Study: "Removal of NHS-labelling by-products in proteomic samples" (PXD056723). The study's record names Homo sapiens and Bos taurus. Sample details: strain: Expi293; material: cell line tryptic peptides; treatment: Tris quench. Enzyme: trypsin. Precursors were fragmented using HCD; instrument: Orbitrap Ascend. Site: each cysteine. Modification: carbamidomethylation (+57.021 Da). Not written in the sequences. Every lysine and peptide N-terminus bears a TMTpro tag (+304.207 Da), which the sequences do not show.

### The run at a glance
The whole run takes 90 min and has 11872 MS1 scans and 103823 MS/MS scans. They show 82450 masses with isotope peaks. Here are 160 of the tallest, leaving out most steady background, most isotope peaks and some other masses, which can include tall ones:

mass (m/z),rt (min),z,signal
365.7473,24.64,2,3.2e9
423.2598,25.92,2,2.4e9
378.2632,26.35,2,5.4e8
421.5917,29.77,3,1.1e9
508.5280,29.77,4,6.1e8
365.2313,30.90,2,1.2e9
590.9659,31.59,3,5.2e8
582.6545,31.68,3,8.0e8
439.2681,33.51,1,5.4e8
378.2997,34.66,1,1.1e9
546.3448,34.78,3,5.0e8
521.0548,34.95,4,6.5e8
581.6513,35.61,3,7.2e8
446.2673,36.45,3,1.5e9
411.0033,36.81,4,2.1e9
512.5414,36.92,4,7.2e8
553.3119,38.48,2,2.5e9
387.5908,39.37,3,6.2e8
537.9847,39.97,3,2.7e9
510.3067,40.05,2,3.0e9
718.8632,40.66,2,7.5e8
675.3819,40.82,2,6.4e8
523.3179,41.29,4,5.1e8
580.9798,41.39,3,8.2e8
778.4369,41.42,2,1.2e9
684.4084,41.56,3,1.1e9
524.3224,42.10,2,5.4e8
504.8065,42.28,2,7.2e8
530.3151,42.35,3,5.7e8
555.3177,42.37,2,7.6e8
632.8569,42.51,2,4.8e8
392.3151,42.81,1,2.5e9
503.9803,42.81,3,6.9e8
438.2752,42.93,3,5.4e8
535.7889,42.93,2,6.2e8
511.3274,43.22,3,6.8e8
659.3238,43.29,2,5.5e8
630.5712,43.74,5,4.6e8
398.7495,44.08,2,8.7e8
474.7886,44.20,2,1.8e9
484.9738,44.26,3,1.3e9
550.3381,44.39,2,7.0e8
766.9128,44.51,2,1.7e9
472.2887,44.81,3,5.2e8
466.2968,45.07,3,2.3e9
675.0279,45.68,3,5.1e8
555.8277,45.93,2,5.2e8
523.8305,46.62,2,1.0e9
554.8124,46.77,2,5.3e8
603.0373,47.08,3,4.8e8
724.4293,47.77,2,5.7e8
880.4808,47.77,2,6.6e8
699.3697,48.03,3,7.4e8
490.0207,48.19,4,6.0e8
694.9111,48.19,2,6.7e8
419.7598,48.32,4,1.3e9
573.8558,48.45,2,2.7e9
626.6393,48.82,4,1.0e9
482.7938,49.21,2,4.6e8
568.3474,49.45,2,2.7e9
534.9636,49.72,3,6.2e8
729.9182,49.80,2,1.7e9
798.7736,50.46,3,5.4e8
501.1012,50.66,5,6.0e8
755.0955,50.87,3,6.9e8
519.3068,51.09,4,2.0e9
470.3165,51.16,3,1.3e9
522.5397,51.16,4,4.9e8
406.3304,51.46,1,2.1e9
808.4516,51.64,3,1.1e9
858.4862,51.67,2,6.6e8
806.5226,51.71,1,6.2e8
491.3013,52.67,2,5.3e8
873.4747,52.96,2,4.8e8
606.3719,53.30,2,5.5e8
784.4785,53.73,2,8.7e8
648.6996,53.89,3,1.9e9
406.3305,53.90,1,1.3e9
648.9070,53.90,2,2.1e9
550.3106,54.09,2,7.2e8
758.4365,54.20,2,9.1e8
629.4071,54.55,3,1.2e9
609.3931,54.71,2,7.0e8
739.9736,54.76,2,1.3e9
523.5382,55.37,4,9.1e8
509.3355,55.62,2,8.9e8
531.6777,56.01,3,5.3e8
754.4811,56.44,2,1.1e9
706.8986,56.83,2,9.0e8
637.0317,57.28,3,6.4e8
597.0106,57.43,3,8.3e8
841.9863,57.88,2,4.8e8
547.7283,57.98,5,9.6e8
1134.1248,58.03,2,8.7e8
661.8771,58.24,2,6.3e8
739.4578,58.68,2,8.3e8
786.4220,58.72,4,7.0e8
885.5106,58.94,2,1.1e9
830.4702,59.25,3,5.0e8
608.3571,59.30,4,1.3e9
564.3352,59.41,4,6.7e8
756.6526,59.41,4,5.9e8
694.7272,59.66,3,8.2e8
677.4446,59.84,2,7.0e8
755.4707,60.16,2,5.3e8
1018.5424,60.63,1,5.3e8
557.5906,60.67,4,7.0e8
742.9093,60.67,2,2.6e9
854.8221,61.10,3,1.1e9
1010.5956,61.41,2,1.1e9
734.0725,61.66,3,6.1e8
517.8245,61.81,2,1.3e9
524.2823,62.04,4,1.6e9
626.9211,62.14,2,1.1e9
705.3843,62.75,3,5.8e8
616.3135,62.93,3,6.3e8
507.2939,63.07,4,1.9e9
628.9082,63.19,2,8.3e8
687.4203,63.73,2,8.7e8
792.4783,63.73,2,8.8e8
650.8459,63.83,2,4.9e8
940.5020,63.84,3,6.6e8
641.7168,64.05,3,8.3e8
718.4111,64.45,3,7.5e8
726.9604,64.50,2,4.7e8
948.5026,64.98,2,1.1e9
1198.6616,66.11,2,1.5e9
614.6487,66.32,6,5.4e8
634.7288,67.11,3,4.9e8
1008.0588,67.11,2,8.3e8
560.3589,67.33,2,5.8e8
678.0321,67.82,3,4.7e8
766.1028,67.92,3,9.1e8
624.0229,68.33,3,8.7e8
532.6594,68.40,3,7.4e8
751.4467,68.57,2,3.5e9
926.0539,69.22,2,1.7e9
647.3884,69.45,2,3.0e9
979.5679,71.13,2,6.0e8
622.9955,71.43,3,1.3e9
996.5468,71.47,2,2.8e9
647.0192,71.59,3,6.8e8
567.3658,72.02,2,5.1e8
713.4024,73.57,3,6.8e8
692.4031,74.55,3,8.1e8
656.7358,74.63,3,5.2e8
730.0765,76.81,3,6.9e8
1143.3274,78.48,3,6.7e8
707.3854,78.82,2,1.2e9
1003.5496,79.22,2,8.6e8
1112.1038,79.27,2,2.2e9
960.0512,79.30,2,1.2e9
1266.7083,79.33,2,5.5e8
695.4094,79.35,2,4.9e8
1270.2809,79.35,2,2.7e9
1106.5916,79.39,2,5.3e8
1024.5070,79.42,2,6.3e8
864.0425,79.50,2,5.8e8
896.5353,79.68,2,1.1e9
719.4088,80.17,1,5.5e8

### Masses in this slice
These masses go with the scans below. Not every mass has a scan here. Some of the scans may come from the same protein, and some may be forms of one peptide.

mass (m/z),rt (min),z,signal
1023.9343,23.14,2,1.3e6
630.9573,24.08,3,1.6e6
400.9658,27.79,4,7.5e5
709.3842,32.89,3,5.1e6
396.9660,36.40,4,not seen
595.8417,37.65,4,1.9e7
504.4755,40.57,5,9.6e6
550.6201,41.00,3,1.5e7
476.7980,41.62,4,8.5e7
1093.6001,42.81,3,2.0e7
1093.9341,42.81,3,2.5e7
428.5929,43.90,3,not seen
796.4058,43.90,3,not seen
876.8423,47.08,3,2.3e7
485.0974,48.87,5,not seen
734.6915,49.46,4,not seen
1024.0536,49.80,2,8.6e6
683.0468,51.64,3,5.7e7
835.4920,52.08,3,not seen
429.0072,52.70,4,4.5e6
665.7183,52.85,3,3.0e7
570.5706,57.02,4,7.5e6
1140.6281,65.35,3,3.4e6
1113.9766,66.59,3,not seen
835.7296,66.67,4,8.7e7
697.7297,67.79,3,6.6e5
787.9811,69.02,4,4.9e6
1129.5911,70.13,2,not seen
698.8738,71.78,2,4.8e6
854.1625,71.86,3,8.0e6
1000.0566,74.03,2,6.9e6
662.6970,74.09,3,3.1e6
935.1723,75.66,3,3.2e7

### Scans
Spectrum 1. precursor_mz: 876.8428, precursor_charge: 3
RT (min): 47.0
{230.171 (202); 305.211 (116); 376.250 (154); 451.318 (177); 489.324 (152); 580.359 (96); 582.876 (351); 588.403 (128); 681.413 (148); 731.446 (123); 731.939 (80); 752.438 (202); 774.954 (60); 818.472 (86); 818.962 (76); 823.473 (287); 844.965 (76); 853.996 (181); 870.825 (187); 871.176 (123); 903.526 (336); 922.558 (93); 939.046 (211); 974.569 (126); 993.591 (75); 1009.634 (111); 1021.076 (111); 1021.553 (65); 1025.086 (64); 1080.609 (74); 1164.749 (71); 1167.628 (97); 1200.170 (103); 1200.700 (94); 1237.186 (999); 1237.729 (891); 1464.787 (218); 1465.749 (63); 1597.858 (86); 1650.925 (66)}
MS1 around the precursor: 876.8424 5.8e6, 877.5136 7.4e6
Proposed peptides:
* ALVSGKPAESSAVAATEK	99%
Peak identities:
- y1, 451.318
- y2, 580.359
- y3, 681.413
- y4, 752.438
- y5, 823.473
- y6, 922.558
- y7, 993.591
- y8, 1080.609
- y9, 1167.628
- y12, 1464.787
- y15(2+), 1021.076
- b1, 376.250
- b2, 489.324
- b3, 588.403
- b6, 1164.749
- b6(2+), 582.876
- b9(2+), 731.446
- b10(2+), 774.954
- b11(2+), 818.472
- b12(2+), 853.996
- b13(2+), 903.526
- b14(2+), 939.046
- b15(2+), 974.569
- b16(2+), 1025.086
- parent-NH3(3+), 871.176
- intact tag, 305.211

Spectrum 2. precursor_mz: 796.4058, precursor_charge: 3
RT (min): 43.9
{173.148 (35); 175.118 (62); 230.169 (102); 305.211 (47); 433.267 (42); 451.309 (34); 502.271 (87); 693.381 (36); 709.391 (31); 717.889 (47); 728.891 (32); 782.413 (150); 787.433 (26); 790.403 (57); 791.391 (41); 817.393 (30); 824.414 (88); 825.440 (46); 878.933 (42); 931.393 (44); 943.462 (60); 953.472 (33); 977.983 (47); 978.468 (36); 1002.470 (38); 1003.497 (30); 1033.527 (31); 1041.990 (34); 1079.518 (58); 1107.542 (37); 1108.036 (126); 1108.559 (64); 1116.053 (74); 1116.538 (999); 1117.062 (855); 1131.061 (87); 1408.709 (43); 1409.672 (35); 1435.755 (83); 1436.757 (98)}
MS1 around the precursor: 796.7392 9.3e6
Proposed peptides:
* QFEDEKANWEAQQR	99%
Peak identities:
- y1, 175.118
- y4, 502.271
- y6, 817.393
- y8, 1002.470
- y9(2+), 717.889
- y10(2+), 782.413
- y13(2+), 977.983
- b1, 433.267
- b3, 709.391
- b4, 824.414
- b6(2+), 693.381
- b7(2+), 728.891
- parent-H2O(3+), 790.403
- intact tag, 305.211

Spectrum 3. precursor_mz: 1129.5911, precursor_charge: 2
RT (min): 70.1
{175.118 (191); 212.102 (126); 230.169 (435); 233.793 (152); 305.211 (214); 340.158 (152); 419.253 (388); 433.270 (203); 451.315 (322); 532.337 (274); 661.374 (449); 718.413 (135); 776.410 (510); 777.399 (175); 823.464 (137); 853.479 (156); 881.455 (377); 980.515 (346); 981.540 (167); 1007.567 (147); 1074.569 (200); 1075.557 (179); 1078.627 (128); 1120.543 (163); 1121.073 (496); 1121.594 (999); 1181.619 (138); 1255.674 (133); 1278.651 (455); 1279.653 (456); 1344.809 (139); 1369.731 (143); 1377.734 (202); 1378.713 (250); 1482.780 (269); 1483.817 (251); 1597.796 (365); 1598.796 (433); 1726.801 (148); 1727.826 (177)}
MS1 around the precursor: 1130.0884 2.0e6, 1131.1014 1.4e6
Proposed peptides:
* NLEGYVGFANLPNQVYR	99%
Peak identities:
- y1, 175.118
- y6, 776.410
- y9, 1074.569
- y11, 1278.651
- y12, 1377.734
- y14, 1597.796
- b1, 419.253
- b2, 532.337
- b3, 661.374
- b4, 718.413
- b5, 881.455
- b6, 980.515
- b9, 1255.674
- b10, 1369.731
- b11, 1482.780
- parent-NH3(2+), 1121.073
- int PN, 212.102
- int PNQ, 340.158
- intact tag, 305.211
- y11 iso1, 1279.653
- y14 iso1, 1598.796

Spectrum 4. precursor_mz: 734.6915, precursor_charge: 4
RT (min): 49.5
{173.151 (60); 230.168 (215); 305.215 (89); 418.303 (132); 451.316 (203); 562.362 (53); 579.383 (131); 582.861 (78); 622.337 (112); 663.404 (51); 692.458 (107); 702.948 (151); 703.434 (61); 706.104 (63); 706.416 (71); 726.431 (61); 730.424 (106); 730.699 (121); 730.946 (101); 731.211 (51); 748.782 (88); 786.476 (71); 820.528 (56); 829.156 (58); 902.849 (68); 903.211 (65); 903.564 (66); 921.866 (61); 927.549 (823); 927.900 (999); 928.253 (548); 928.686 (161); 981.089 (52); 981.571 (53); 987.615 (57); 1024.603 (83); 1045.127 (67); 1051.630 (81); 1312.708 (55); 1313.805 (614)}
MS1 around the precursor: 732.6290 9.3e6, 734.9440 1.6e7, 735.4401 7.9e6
Proposed peptides:
* KLQGEVEKYQQLQK	90%
Peak identities:
- y1, 451.316
- y2, 579.383
- y3, 692.458
- y4, 820.528
- b5(2+), 582.861
- b9(3+), 663.404
- b10(3+), 706.104
- b11(3+), 748.782
- b12(3+), 786.476
- b13(3+), 829.156
- y2-NH3, 562.362
- intact tag, 305.215

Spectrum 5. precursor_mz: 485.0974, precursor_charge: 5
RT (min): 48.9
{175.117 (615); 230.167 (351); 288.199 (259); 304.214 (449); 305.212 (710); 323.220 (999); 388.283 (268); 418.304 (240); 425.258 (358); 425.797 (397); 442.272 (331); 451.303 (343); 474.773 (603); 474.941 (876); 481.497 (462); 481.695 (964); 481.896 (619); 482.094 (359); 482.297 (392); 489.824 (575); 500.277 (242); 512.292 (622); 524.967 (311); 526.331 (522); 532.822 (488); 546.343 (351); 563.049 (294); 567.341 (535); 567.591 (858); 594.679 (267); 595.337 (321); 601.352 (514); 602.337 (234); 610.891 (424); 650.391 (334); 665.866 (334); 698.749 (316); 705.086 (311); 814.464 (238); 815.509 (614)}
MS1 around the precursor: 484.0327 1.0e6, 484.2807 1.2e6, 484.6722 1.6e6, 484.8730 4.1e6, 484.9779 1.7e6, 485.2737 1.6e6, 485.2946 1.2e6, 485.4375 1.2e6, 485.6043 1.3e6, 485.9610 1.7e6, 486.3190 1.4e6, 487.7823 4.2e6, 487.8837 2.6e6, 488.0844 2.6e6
Proposed peptides:
* LKQIEHTLNEKR	99%
Peak identities:
- y1, 175.117
- y2(2+), 304.214
- y5(2+), 482.297
- y6(2+), 532.822
- y7(2+), 601.352
- y8(2+), 665.866
- b1, 418.304
- b2(2+), 425.797
- b3(2+), 489.824
- b5(2+), 610.891
- parent-H2O(5+), 481.497
- parent-NH3(5+), 481.695
- intact tag, 305.212
- parent-NH3(5+) iso1, 481.896
- parent-NH3(5+) iso2, 482.094

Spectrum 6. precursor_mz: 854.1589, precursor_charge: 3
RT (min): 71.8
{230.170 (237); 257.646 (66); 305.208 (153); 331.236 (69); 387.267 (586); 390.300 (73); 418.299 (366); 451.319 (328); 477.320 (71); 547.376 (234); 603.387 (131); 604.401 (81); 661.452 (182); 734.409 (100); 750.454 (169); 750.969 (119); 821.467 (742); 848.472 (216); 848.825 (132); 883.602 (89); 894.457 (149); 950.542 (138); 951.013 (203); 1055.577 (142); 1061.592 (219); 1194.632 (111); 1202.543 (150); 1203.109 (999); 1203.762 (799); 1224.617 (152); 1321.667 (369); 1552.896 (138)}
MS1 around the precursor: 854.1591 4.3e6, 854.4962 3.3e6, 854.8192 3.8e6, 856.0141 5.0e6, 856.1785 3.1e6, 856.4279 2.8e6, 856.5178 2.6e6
Proposed peptides:
* LGQMIVDYENPLKK	80%
* something unlisted	20%
Peak identities:
- y1, 451.319
- y2, 883.602
- y4(2+), 547.376
- y5(2+), 604.401
- y7(2+), 750.454
- b1, 418.299
- b3, 603.387
- b4, 734.409
- b7, 1061.592
- b13(2+), 1055.577
- a1, 390.300

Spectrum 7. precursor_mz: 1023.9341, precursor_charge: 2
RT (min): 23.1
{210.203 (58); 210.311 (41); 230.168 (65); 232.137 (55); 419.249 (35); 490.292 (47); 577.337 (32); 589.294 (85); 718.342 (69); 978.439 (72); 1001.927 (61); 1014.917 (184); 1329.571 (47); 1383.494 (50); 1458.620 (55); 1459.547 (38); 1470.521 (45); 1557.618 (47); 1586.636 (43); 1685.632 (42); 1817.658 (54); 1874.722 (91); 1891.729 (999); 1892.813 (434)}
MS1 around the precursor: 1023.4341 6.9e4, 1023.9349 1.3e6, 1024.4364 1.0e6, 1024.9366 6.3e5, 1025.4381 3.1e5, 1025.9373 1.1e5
Proposed peptides:
* GGASSSCCEEEQTQGR	90%
Peak identities:
- y2, 232.137
- y5, 589.294
- y6, 718.342
- y11, 1383.494
- y12, 1470.521
- y13, 1557.618
- y15, 1685.632
- b2, 419.249
- b3, 490.292
- b4, 577.337
- b12, 1586.636
- parent-H2O(2+), 1014.917

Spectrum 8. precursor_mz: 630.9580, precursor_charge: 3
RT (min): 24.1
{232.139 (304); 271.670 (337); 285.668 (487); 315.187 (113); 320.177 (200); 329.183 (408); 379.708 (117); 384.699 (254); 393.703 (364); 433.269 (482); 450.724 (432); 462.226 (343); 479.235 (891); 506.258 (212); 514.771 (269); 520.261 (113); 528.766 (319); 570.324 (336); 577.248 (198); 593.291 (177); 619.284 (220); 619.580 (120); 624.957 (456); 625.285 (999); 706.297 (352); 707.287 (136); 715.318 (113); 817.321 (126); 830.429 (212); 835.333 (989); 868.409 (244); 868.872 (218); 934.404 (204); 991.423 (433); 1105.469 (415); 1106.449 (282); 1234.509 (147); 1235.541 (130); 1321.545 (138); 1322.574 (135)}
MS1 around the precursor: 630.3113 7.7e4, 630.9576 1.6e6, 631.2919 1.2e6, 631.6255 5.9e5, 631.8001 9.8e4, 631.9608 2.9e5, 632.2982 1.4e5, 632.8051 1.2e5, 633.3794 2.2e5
Proposed peptides:
* AGHSENGVEEDTEGR	99%
Peak identities:
- y2, 232.139
- y4, 462.226
- y5, 577.248
- y6, 706.297
- y7, 835.333
- y8, 934.404
- y9, 991.423
- y10, 1105.469
- y11, 1234.509
- y12, 1321.545
- b2, 433.269
- b3, 570.324
- b3(2+), 285.668
- b4(2+), 329.183
- b5(2+), 393.703
- b6(2+), 450.724
- b7(2+), 479.235
- b8(2+), 528.766
- b9(2+), 593.291
- b11(2+), 715.318
- y7-H2O, 817.321
- b4-H2O(2+), 320.177
- b5-H2O(2+), 384.699
- b8-NH3(2+), 520.261
- parent-H2O(3+), 624.957
- parent-NH3(3+), 625.285

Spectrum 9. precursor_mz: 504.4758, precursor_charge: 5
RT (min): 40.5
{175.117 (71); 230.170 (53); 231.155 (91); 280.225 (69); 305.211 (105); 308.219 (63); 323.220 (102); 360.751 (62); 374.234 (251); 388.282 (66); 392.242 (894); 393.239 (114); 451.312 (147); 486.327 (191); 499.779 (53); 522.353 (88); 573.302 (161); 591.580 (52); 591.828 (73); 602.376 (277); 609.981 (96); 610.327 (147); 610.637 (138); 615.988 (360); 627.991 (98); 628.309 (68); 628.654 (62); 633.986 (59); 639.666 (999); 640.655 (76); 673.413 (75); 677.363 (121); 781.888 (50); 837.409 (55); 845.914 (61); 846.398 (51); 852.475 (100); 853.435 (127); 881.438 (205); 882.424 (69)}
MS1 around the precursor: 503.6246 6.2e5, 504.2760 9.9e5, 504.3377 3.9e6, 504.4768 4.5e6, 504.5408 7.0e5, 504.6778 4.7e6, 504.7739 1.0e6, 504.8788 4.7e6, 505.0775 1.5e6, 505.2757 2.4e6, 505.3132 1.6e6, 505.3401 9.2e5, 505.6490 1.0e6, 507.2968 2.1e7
Proposed peptides:
* SPLAQMEEERREHVAK	90%
Peak identities:
- y1, 451.312
- y2, 522.353
- y11(3+), 573.302
- y12(3+), 615.988
- y13(3+), 639.666
- y14(3+), 677.363
- b1, 392.242
- b3, 602.376
- b4, 673.413
- intact tag, 305.211

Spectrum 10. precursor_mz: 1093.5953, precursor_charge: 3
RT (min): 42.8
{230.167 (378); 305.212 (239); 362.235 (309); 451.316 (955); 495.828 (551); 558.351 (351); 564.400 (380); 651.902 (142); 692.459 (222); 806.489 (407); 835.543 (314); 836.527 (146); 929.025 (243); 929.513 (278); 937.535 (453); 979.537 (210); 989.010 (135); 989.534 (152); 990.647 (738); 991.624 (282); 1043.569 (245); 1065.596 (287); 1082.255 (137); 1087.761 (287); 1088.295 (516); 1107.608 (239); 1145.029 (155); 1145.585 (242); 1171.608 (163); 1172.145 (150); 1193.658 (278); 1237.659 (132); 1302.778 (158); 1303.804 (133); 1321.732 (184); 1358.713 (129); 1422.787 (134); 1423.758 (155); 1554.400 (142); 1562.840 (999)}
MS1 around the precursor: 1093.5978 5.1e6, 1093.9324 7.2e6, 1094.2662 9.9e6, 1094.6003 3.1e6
Proposed peptides:
* GPVKPTGGPGGGGTQTQQQMNQLK	99%
Peak identities:
- y1, 451.316
- y2, 564.400
- y3, 692.459
- y4, 806.489
- y5, 937.535
- y6, 1065.596
- y7, 1193.658
- y8, 1321.732
- y9, 1422.787
- y16(2+), 989.010
- b1, 362.235
- b3, 558.351
- b4, 990.647
- b4(2+), 495.828
- b8, 1302.778
- b8(2+), 651.902
- b15(2+), 929.025
- b16(2+), 979.537
- b17(2+), 1043.569
- b18(2+), 1107.608
- b19(2+), 1171.608
- intact tag, 305.212

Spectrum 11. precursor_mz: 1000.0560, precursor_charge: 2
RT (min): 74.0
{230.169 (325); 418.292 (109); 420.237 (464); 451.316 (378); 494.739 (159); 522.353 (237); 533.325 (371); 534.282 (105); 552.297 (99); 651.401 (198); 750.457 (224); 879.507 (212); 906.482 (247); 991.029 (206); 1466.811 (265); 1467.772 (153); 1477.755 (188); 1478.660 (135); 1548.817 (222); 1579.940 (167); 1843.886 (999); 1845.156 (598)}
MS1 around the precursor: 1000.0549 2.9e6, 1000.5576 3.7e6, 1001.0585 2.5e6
Proposed peptides:
* DLPFETLEVEAK	99%
Peak identities:
- y1, 451.316
- y2, 522.353
- y3, 651.401
- y4, 750.457
- y5, 879.507
- y10, 1466.811
- b1, 420.237
- b2, 533.325
- b5, 906.482
- b10, 1477.755
- b11, 1548.817

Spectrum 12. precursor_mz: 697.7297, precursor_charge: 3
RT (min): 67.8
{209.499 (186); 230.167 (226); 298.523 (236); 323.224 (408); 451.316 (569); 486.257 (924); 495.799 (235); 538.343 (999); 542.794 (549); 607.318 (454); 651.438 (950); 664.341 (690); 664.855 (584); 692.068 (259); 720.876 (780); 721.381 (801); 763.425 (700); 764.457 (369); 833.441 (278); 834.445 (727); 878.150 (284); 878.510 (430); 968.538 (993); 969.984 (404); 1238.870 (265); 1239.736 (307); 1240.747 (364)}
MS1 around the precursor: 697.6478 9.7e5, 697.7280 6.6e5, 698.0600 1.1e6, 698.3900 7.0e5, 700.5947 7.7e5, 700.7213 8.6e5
Proposed peptides:
* TELDAHLENLLSK	99%
Peak identities:
- y1, 451.316
- y2, 538.343
- y3, 651.438
- b4, 763.425
- b5, 834.445
- b6(2+), 486.257
- b7(2+), 542.794
- b8(2+), 607.318
- b9(2+), 664.341
- b10(2+), 720.876
- y6-NH3(2+), 495.799
- y8-H2O, 1239.736
- y8-NH3, 1240.747
- parent-NH3(3+), 692.068
- b10(2+) iso1, 721.381

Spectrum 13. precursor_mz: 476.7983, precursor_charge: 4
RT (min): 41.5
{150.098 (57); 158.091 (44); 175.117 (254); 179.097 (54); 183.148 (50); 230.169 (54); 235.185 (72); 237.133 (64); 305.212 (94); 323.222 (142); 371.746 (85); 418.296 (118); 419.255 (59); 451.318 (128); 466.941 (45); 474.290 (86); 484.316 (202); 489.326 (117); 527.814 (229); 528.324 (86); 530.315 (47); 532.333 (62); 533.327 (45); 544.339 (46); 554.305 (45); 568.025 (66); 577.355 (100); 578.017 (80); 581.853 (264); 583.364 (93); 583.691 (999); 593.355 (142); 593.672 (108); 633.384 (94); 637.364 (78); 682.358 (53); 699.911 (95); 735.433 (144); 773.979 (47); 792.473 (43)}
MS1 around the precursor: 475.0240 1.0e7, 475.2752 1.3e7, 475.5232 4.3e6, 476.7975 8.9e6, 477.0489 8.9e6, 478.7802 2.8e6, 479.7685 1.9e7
Proposed peptides:
* IAPRPASGPIRPIVR	99%
Peak identities:
- y1, 175.117
- y4, 484.316
- y10(2+), 533.327
- y11(2+), 581.853
- b1, 418.296
- b2, 489.326
- b4(2+), 371.746
- b8(2+), 527.814
- b11(3+), 474.290
- b13(3+), 544.339
- b14(3+), 577.355
- y1-NH3, 158.091
- y13-NH3(2+), 699.911
- y14-NH3(2+), 735.433
- intact tag, 305.212

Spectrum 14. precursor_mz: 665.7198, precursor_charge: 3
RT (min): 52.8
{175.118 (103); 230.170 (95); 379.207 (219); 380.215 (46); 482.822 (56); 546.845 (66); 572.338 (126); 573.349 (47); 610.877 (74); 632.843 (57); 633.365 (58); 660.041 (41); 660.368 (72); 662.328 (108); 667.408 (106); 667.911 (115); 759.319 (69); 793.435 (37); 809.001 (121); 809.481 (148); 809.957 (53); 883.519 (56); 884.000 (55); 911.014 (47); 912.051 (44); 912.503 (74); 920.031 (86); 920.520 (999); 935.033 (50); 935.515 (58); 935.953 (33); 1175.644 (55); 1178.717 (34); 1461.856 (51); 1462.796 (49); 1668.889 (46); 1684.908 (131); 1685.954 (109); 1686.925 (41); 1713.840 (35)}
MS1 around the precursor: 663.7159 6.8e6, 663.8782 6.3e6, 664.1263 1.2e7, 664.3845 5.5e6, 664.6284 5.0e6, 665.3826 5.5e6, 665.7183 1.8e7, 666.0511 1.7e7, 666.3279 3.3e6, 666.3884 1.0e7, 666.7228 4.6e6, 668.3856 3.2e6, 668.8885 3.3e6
Proposed peptides:
* NKLQQLPADFGR	99%
Peak identities:
- y1, 175.118
- y3, 379.207
- y6, 662.328
- b3(2+), 482.822
- b4(2+), 546.845
- b5(2+), 610.877
- b6(2+), 667.408
- b11(2+), 911.014
- parent-NH3(3+), 660.041
- b6(2+) iso1, 667.911

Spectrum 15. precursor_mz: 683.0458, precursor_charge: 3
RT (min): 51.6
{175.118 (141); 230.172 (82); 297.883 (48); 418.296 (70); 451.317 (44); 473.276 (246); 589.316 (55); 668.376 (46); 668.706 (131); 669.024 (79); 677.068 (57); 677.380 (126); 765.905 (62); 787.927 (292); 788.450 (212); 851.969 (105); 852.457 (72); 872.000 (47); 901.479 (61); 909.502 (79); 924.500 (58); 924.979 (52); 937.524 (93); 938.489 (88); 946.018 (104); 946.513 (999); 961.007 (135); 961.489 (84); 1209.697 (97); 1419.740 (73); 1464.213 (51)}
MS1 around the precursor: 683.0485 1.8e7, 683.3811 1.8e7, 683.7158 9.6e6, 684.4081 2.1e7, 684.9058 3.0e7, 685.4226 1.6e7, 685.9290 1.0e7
Proposed peptides:
* LVGLTGTREEVDQVAR	75%
* something unlisted	25%
Peak identities:
- y1, 175.118
- y4, 473.276
- y14(2+), 765.905
- b1, 418.296
- b12(2+), 787.927
- b13(2+), 851.969
- parent-NH3(3+), 677.380

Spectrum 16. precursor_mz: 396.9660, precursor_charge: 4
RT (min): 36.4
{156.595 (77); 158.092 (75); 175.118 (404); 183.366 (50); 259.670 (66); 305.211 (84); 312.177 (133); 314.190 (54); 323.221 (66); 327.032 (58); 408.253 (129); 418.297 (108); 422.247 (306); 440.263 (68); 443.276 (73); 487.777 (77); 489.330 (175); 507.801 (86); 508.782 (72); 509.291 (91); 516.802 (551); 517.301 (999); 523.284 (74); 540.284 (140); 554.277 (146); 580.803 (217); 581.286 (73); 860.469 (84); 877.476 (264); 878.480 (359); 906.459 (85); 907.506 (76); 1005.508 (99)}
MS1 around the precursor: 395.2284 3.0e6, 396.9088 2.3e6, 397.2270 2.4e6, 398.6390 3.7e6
Proposed peptides:
* GRVPEMADLHR	99%
Peak identities:
- y1, 175.118
- y2, 312.177
- y2(2+), 156.595
- y4, 540.284
- b2(2+), 259.670
- b5(2+), 422.247
- b6(2+), 487.777
- b7(2+), 523.284
- b8(2+), 580.803
- y1-NH3, 158.092
- intact tag, 305.211

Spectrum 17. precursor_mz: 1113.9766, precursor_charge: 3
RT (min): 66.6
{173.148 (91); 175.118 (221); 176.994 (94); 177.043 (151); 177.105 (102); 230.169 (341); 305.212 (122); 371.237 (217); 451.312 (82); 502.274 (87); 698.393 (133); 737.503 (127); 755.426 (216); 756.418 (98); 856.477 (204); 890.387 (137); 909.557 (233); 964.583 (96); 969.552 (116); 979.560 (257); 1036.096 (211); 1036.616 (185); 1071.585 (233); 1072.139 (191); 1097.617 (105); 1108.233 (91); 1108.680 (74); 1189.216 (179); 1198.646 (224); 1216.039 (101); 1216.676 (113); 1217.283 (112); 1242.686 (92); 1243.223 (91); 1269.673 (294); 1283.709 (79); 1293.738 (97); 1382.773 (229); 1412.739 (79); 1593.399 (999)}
Proposed peptides:
* KGDSSAEELKLATQLTGPVMPVR	90%
Peak identities:
- y1, 175.118
- y3, 371.237
- y4, 502.274
- y6, 698.393
- y7, 755.426
- y8, 856.477
- y9, 969.552
- y10, 1097.617
- y11, 1198.646
- y12, 1269.673
- y13, 1382.773
- y15(2+), 964.583
- b1, 737.503
- b3, 909.557
- b7, 1283.709
- b8, 1412.739
- b10(2+), 979.560
- b11(2+), 1036.096
- intact tag, 305.212

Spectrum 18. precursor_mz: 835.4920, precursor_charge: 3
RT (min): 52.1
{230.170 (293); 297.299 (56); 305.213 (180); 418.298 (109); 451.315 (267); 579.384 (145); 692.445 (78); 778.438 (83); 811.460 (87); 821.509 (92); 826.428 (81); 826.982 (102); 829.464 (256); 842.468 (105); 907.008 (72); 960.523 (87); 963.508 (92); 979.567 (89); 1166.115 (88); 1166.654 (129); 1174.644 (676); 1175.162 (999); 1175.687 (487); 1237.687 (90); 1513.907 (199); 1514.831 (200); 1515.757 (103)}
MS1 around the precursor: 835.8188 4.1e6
Proposed peptides:
* LQGEVEKYQQLQK selected as M+1	95%
Peak identities:
- y1, 451.315
- y2, 579.384
- y3, 692.445
- y11(2+), 979.567
- b1, 418.298
- b6, 960.523
- b8(2+), 778.438
- b9(2+), 842.468
- parent-NH3(3+), 829.464
- intact tag, 305.213

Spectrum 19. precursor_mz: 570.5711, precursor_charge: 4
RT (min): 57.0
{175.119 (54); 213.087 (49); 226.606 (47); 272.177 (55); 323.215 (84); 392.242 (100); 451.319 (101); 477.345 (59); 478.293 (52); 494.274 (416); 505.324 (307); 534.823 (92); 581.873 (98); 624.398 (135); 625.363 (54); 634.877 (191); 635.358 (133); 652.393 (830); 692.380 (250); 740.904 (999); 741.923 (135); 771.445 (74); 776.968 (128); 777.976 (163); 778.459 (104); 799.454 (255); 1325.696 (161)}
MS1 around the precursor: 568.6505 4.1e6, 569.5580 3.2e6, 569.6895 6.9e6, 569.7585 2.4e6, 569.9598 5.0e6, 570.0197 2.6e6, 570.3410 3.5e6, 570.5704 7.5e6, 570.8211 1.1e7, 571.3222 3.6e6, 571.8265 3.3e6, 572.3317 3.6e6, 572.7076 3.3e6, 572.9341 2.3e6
Proposed peptides:
* SLFFPDEAINKHPR	99%
Peak identities:
- y1, 175.119
- y2, 272.177
- y5(2+), 478.293
- y6(2+), 534.823
- y8(2+), 634.877
- y9(2+), 692.380
- y10(2+), 740.904
- y10(3+), 494.274
- b1, 392.242
- b2, 505.324
- b3, 652.393
- b4, 799.454
- a2, 477.345
- a3, 624.398

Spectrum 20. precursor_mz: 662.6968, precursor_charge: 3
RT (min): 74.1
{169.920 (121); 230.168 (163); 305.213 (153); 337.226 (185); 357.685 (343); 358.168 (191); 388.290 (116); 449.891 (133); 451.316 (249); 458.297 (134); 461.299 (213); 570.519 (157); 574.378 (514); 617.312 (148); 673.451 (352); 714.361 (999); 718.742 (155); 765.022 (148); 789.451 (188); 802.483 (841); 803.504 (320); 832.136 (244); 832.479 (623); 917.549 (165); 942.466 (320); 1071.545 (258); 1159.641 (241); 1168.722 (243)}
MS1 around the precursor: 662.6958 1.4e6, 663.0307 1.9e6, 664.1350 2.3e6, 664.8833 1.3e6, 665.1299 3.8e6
Proposed peptides:
* GVLVEIEDLPASHFR	99%
Peak identities:
- y5, 617.312
- y6, 714.361
- y6(2+), 357.685
- y8, 942.466
- b2, 461.299
- b3, 574.378
- b4, 673.451
- b5, 802.483
- b8, 1159.641
- intact tag, 305.213

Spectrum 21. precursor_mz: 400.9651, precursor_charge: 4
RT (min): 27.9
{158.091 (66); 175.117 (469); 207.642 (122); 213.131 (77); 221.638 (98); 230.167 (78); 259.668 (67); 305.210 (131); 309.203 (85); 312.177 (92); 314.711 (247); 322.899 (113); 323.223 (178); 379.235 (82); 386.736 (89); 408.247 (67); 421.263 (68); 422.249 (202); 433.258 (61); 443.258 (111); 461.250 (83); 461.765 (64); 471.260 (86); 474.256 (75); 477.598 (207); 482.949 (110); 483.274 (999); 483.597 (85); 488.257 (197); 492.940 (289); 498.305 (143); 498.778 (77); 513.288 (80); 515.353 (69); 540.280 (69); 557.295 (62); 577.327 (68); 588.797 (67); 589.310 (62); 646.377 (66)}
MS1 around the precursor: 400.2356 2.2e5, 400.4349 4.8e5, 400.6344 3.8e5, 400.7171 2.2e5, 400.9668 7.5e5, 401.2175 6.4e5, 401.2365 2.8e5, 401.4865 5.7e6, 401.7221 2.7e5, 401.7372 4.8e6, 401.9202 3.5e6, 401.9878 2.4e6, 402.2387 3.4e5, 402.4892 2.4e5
Relative to scan 16, the neutral mass is about 16.00 Da heavier. Recurring here: that scan's b2(2+), b5(2+), y1, y2 and y4. Shifted by that mass, divided by the ion's charge: scan 16's b8(2+) to 588.797.
Proposed peptides:
* GRVPEM[+15.9949]ADLHR	99%
Peak identities:
- y1, 175.117
- y2, 312.177
- y3(2+), 213.131
- y4, 540.280
- b2(2+), 259.668
- b3(2+), 309.203
- b5(2+), 422.249
- b8(2+), 588.797
- y1-NH3, 158.091
- intact tag, 305.210

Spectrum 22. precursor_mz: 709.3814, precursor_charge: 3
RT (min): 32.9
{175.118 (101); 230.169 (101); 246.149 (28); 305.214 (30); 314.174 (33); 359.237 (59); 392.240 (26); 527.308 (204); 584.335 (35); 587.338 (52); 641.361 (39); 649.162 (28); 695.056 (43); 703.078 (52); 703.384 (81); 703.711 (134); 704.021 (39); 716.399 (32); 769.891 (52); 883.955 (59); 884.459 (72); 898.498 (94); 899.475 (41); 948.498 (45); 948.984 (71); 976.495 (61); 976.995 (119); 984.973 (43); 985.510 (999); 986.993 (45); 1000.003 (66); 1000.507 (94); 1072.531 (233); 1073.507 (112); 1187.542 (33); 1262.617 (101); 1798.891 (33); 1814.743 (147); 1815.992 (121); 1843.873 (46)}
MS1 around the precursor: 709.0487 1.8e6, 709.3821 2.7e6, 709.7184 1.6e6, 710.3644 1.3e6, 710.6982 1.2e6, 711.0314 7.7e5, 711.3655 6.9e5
Proposed peptides: unidentified

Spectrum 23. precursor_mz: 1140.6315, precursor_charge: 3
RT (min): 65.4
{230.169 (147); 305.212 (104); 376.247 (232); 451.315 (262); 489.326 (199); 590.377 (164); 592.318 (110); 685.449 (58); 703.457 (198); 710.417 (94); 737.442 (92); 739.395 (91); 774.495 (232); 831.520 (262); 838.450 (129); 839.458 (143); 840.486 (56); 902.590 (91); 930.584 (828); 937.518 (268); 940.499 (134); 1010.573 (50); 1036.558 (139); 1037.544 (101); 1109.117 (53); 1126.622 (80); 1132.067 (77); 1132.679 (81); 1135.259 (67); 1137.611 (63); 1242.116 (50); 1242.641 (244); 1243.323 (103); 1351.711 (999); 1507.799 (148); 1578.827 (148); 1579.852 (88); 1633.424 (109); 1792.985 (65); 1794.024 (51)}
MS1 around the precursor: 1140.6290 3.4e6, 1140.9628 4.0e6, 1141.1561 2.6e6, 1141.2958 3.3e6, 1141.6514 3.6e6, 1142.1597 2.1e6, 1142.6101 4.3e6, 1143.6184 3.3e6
Proposed peptides:
* ATDFVVPGPGKVEITYTPSDGTQK	90%
Peak identities:
- y1, 451.315
- y4, 737.442
- y7, 1036.558
- y8, 1137.611
- b1, 376.247
- b3, 592.318
- b4, 739.395
- b5, 838.450
- b6, 937.518
- intact tag, 305.212
Likely co-fragmented peptide: AITIAGVPQSVTECVK (2+, m/z 1141.15): b3 590.377, b4 703.457, b5 774.495, b6 831.520, b7 930.584, y5 940.499, y9 1351.711, y11 1507.799, y12 1578.827

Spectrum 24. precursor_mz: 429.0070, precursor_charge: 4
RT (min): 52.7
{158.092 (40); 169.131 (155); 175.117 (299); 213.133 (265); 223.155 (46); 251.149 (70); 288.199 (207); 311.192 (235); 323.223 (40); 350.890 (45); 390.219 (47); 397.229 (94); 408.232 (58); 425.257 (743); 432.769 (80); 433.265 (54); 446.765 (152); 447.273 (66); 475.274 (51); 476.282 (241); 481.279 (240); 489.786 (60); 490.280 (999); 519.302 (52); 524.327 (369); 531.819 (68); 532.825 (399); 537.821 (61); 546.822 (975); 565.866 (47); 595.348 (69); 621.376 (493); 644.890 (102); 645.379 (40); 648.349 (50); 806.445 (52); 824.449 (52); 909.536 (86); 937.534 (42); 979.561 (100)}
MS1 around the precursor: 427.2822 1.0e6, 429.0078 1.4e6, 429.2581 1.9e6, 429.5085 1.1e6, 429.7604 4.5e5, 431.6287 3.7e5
Proposed peptides:
* RFQGVSLPVHLR	99%
Peak identities:
- y1, 175.117
- y2, 288.199
- y3, 425.257
- y3(2+), 213.133
- y4, 524.327
- y5, 621.376
- y5(2+), 311.192
- b4(2+), 397.229
- b5(2+), 446.765
- b6, 979.561
- b6(2+), 490.280
- b7(2+), 546.822
- b8(2+), 595.348
- y1-NH3, 158.092
- y3-NH3, 408.232
- b6-H2O(2+), 481.279
- b7-H2O(2+), 537.821
- int HL-CO, 223.155
- int HL, 251.149

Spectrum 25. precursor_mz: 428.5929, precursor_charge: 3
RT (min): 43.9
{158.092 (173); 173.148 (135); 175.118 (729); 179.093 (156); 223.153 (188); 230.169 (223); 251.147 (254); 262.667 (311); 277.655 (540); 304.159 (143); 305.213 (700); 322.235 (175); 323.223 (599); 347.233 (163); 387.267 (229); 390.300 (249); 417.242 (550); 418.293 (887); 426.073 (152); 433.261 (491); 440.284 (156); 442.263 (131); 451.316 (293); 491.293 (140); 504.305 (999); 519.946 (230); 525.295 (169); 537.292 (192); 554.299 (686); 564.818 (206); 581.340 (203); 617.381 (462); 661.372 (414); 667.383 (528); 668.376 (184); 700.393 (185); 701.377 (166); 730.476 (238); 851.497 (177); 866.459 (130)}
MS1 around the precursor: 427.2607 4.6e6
Proposed peptides:
* QAILHLER	99%
Peak identities:
- y1, 175.118
- y2, 304.159
- y3, 417.242
- y4, 554.299
- y4(2+), 277.655
- y5, 667.383
- y7, 851.497
- b2, 504.305
- b3, 617.381
- b4, 730.476
- y1-NH3, 158.092
- intact tag, 305.213

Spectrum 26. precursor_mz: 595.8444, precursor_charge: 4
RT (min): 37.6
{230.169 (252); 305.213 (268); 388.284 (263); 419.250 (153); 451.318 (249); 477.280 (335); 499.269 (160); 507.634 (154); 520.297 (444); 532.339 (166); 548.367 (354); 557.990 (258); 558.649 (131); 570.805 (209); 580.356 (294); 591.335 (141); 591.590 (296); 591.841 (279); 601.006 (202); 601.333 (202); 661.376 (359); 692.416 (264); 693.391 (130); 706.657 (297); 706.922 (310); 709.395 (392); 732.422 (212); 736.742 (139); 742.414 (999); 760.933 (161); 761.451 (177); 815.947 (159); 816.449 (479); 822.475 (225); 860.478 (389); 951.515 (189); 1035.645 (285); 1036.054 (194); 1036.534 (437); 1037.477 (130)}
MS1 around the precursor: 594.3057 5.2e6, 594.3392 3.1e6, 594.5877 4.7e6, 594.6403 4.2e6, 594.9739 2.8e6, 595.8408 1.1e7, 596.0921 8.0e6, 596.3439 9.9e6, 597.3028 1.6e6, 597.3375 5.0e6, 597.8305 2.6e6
Proposed peptides:
* NLEAQHKELEEK	99%
Peak identities:
- y1, 451.318
- y2, 580.356
- y3, 709.395
- y4, 822.475
- y5, 951.515
- y6(2+), 692.416
- y7(2+), 760.933
- y7(3+), 507.634
- b1, 419.250
- b2, 532.339
- b3, 661.376
- b4, 732.422
- b5, 860.478
- b6(2+), 499.269
- b7(3+), 477.280
- b8(3+), 520.297
- b9(3+), 557.990
- b10(3+), 601.006
- y8-NH3(2+), 816.449
- b7-NH3(2+), 706.922
- parent-H2O(4+), 591.335
- parent-NH3(4+), 591.590
- intact tag, 305.213
- parent-NH3(4+) iso1, 591.841

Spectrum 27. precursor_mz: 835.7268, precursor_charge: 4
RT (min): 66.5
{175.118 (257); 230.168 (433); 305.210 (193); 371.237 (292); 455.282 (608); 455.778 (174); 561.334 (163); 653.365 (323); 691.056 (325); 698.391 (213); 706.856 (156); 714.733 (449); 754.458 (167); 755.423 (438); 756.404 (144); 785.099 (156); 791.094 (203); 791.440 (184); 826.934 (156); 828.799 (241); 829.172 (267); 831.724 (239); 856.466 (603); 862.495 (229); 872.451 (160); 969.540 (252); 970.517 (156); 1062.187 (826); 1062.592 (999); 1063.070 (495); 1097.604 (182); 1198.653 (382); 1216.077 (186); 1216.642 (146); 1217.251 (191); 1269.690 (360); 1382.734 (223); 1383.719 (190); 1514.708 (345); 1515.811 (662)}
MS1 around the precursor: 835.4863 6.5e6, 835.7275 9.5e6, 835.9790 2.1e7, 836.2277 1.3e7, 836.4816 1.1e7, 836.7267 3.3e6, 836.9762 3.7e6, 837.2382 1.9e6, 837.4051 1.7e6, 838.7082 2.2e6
The same neutral mass as scan 17, in a different charge state and at about the same time. Recurring here: scan 17's y3, y6, y7, y8, y9, y10, y11 and y12.
Proposed peptides:
* KGDSSAEELKLATQLTGPVMPVR	90%
Peak identities:
- y1, 175.118
- y3, 371.237
- y6, 698.391
- y7, 755.423
- y8, 856.466
- y9, 969.540
- y10, 1097.604
- y11, 1198.653
- y12, 1269.690
- b3(2+), 455.282
- b16(3+), 862.495
- intact tag, 305.210

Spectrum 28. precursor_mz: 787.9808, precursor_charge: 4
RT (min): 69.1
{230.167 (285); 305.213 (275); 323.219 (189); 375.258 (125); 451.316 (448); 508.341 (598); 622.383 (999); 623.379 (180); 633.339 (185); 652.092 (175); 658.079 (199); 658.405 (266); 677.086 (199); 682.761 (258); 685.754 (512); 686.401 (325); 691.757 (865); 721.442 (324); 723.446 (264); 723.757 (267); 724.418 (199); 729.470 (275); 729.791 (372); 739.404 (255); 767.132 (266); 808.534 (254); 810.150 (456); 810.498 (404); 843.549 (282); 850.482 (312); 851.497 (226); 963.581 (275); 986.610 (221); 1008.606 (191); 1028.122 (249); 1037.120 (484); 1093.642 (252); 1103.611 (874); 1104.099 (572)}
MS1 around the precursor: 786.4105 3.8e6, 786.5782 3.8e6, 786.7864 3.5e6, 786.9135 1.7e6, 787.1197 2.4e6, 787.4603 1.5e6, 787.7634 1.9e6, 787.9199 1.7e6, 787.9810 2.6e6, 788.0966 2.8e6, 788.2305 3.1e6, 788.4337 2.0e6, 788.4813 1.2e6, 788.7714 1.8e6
Proposed peptides:
* IKDRLPLAVVGSNTIIEVNGK	90%
Peak identities:
- y1, 451.316
- y2, 508.341
- y3, 622.383
- y4, 721.442
- y5, 850.482
- y6, 963.581
- b13(2+), 986.610
- b13(3+), 658.079
- b14(2+), 1037.120
- b14(3+), 691.757
- b15(3+), 729.470
- b17(3+), 810.150
- b14-H2O(2+), 1028.122
- intact tag, 305.213

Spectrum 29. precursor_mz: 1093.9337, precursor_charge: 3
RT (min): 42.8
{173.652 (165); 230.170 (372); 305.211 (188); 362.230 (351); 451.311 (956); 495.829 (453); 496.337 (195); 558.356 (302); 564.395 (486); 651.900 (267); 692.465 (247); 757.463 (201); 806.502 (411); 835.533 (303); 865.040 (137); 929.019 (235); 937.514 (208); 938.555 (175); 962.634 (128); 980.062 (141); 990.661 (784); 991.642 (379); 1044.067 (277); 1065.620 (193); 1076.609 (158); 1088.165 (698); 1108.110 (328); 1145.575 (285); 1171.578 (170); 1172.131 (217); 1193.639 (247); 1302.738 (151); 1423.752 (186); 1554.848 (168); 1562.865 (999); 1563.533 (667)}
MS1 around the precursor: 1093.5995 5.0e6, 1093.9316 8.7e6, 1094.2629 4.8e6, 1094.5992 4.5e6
Against scan 10, the neutral mass is about 1.02 Da heavier. Recurring here: scan 10's b4(2+), b8(2+), b15(2+), y1, y2, y3, y4 and y6. Shifted by that mass, divided by the ion's charge: that scan's b17(2+) to 1044.067, b18(2+) to 1108.110, b19(2+) to 1172.131.
Proposed peptides:
* GPVKPTGGPGGGGTQTQ[+0.9840]QQMNQLK	65%
* GPVKPTGGPGGGGTQTQQ[+0.9840]QMNQLK	15%
* GPVKPTGGPGGGGTQTQQQMNQLK selected as M+1	5%
* something unlisted	15%
Peak identities, assuming the first:
- y1, 451.311
- y2, 564.395
- y3, 692.465
- y4, 806.502
- y6, 1065.620
- y9, 1423.752
- y20(2+), 1145.575
- b1, 362.230
- b3, 558.356
- b4, 990.661
- b4(2+), 495.829
- b8(2+), 651.900
- b11(2+), 757.463
- b15(2+), 929.019
- b17(2+), 1044.067
- b18(2+), 1108.110
- b19(2+), 1172.131

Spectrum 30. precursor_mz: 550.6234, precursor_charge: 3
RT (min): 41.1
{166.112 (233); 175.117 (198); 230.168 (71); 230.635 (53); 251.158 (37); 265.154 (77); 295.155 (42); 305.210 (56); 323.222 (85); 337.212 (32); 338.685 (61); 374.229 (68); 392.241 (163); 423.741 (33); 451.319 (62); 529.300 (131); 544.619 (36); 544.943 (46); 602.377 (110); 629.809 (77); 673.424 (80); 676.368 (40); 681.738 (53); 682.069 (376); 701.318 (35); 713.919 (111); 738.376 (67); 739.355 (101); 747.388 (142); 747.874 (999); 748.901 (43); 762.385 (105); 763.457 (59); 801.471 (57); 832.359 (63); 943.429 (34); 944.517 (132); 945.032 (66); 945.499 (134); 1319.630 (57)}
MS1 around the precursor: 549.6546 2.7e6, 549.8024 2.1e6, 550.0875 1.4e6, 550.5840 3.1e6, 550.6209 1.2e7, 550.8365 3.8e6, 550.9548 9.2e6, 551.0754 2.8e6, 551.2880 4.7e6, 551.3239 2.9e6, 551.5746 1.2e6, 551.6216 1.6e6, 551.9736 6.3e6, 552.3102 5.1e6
Compared with scan 9, the neutral mass is about 868.49 Da lighter. Recurring here: scan 9's b1, b3 and b4.
Proposed peptides:
* SPLAQMEEERR	99%
Peak identities:
- y1, 175.117
- y2(2+), 166.112
- y3(2+), 230.635
- y4(2+), 295.155
- y10(2+), 629.809
- b1, 392.241
- b3, 602.377
- b4, 673.424
- b5, 801.471
- b9, 1319.630
- b10(2+), 738.376
- y5-NH3, 701.318
- y6-NH3, 832.359
- parent-H2O(3+), 544.619
- parent-NH3(3+), 544.943
- intact tag, 305.210

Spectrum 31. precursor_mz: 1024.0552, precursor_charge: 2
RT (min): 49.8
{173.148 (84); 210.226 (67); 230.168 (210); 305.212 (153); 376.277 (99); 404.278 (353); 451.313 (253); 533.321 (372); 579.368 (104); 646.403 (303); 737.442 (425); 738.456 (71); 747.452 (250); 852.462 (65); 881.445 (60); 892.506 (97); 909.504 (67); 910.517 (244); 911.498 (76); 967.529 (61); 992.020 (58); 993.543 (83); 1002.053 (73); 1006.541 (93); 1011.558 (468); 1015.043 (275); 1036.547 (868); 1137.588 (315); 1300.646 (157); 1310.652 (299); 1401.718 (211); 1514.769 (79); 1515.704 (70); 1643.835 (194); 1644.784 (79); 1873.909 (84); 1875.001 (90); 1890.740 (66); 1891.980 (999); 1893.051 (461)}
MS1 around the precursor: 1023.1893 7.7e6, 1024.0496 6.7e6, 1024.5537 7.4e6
Compared with scan 23, this peptide measures about 1372.78 Da lighter. Shared peaks include that scan's y1, y4, y7 and y8.
Proposed peptides:
* VEITYTPSDGTQK	99%
Peak identities:
- y1, 451.313
- y2, 579.368
- y4, 737.442
- y5, 852.462
- y7, 1036.547
- y8, 1137.588
- y9, 1300.646
- y10, 1401.718
- y11, 1514.769
- y12, 1643.835
- b1, 404.278
- b2, 533.321
- b3, 646.403
- b4, 747.452
- b5, 910.517
- b6, 1011.558
- b9, 1310.652
- b5-H2O, 892.506
- b6-H2O, 993.543
- a1, 376.277
- parent-H2O(2+), 1015.043
- intact tag, 305.212

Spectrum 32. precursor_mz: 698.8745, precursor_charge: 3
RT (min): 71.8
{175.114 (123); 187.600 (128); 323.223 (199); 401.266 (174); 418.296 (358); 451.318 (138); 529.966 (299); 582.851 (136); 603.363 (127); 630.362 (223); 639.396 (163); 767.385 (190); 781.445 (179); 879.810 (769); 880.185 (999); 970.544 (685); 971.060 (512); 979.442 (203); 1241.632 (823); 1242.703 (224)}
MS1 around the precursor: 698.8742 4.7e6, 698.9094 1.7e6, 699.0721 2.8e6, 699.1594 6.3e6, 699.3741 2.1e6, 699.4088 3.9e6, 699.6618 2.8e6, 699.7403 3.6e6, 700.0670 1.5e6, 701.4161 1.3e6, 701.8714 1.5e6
Proposed peptides: no confident match

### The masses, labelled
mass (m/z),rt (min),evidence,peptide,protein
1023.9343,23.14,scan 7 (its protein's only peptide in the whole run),GGASSSCCEEEQTQGR,TSR3 (rests on one peptide)
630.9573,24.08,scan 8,AGHSENGVEEDTEGR,OGFR
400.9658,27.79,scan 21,GRVPEM[+15.9949]ADLHR,SKIC2
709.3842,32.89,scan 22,unassigned,-
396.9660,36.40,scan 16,GRVPEMADLHR,SKIC2
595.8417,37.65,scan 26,NLEAQHKELEEK,SEPTIN7
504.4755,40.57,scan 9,SPLAQMEEERREHVAK,SEPTIN7
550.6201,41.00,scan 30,SPLAQMEEERR,SEPTIN7
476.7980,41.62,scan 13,IAPRPASGPIRPIVR,RPL13
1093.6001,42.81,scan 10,GPVKPTGGPGGGGTQTQQQMNQLK,DDX6
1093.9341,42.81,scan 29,GPVKPTGGPGGGGTQTQ[+0.9840]QQMNQLK (modification uncertain),DDX6
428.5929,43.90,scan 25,QAILHLER,SKIC2
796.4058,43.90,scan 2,QFEDEKANWEAQQR,SEPTIN7
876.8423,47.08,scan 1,ALVSGKPAESSAVAATEK,NDUFA7
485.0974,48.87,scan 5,LKQIEHTLNEKR,PRKACA (or a close relative)
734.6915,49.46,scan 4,KLQGEVEKYQQLQK,PFDN6
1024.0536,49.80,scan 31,VEITYTPSDGTQK,IDH1
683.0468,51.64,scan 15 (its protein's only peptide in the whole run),LVGLTGTREEVDQVAR (uncertain),"SCO1, if the peptide is right (rests on one peptide)"
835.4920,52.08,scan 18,LQGEVEKYQQLQK selected as M+1,PFDN6
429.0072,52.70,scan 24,RFQGVSLPVHLR,MRPL39
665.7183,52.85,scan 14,NKLQQLPADFGR,LRRC59
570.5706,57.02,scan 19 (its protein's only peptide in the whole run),SLFFPDEAINKHPR,GCLC (rests on one peptide)
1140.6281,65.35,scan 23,ATDFVVPGPGKVEITYTPSDGTQK,IDH1
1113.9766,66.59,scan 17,KGDSSAEELKLATQLTGPVMPVR,RPL13
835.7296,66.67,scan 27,KGDSSAEELKLATQLTGPVMPVR,RPL13
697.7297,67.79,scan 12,TELDAHLENLLSK,SH3GLB1
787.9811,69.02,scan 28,IKDRLPLAVVGSNTIIEVNGK,SEPTIN7
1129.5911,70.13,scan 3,NLEGYVGFANLPNQVYR,SEPTIN7
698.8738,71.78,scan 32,unassigned,-
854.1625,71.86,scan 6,LGQMIVDYENPLKK (uncertain),"NCKAP1, if the peptide is right"
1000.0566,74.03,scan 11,DLPFETLEVEAK,MRPL39
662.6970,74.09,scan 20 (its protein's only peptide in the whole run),GVLVEIEDLPASHFR,IQGAP3 (rests on one peptide)
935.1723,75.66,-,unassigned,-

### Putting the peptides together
- Scans 2, 3, 9, 26, 28 and 30: 6 peptides of Septin-7 (SEPTIN7, Q16181). These scans cover residues 26-42, 240-260, 334-349, 389-400 and 403-416 of its 437 residues.
- Scans 4 and 18: 2 peptides of Prefoldin subunit 6 (PFDN6, O15212). These scans cover residues 8-21 of its 129 residues.
- Scans 11 and 24: 2 peptides of Large ribosomal subunit protein mL39 (MRPL39, Q9NYK5). These scans cover residues 213-224 and 296-307 of its 338 residues.
- Scans 13, 17 and 27: 2 peptides of Large ribosomal subunit protein eL13 (RPL13, P26373). These scans cover residues 46-60 and 136-158 of its 211 residues.
- Scans 16, 21 and 25: 2 peptides of Superkiller complex protein 2 (SKIC2, Q15477). These scans cover residues 317-324 and 721-731 of its 1246 residues.
- Scans 23 and 31: 2 peptides of Isocitrate dehydrogenase [NADP] cytoplasmic (IDH1, O75874). These scans cover residues 141-164 of its 414 residues.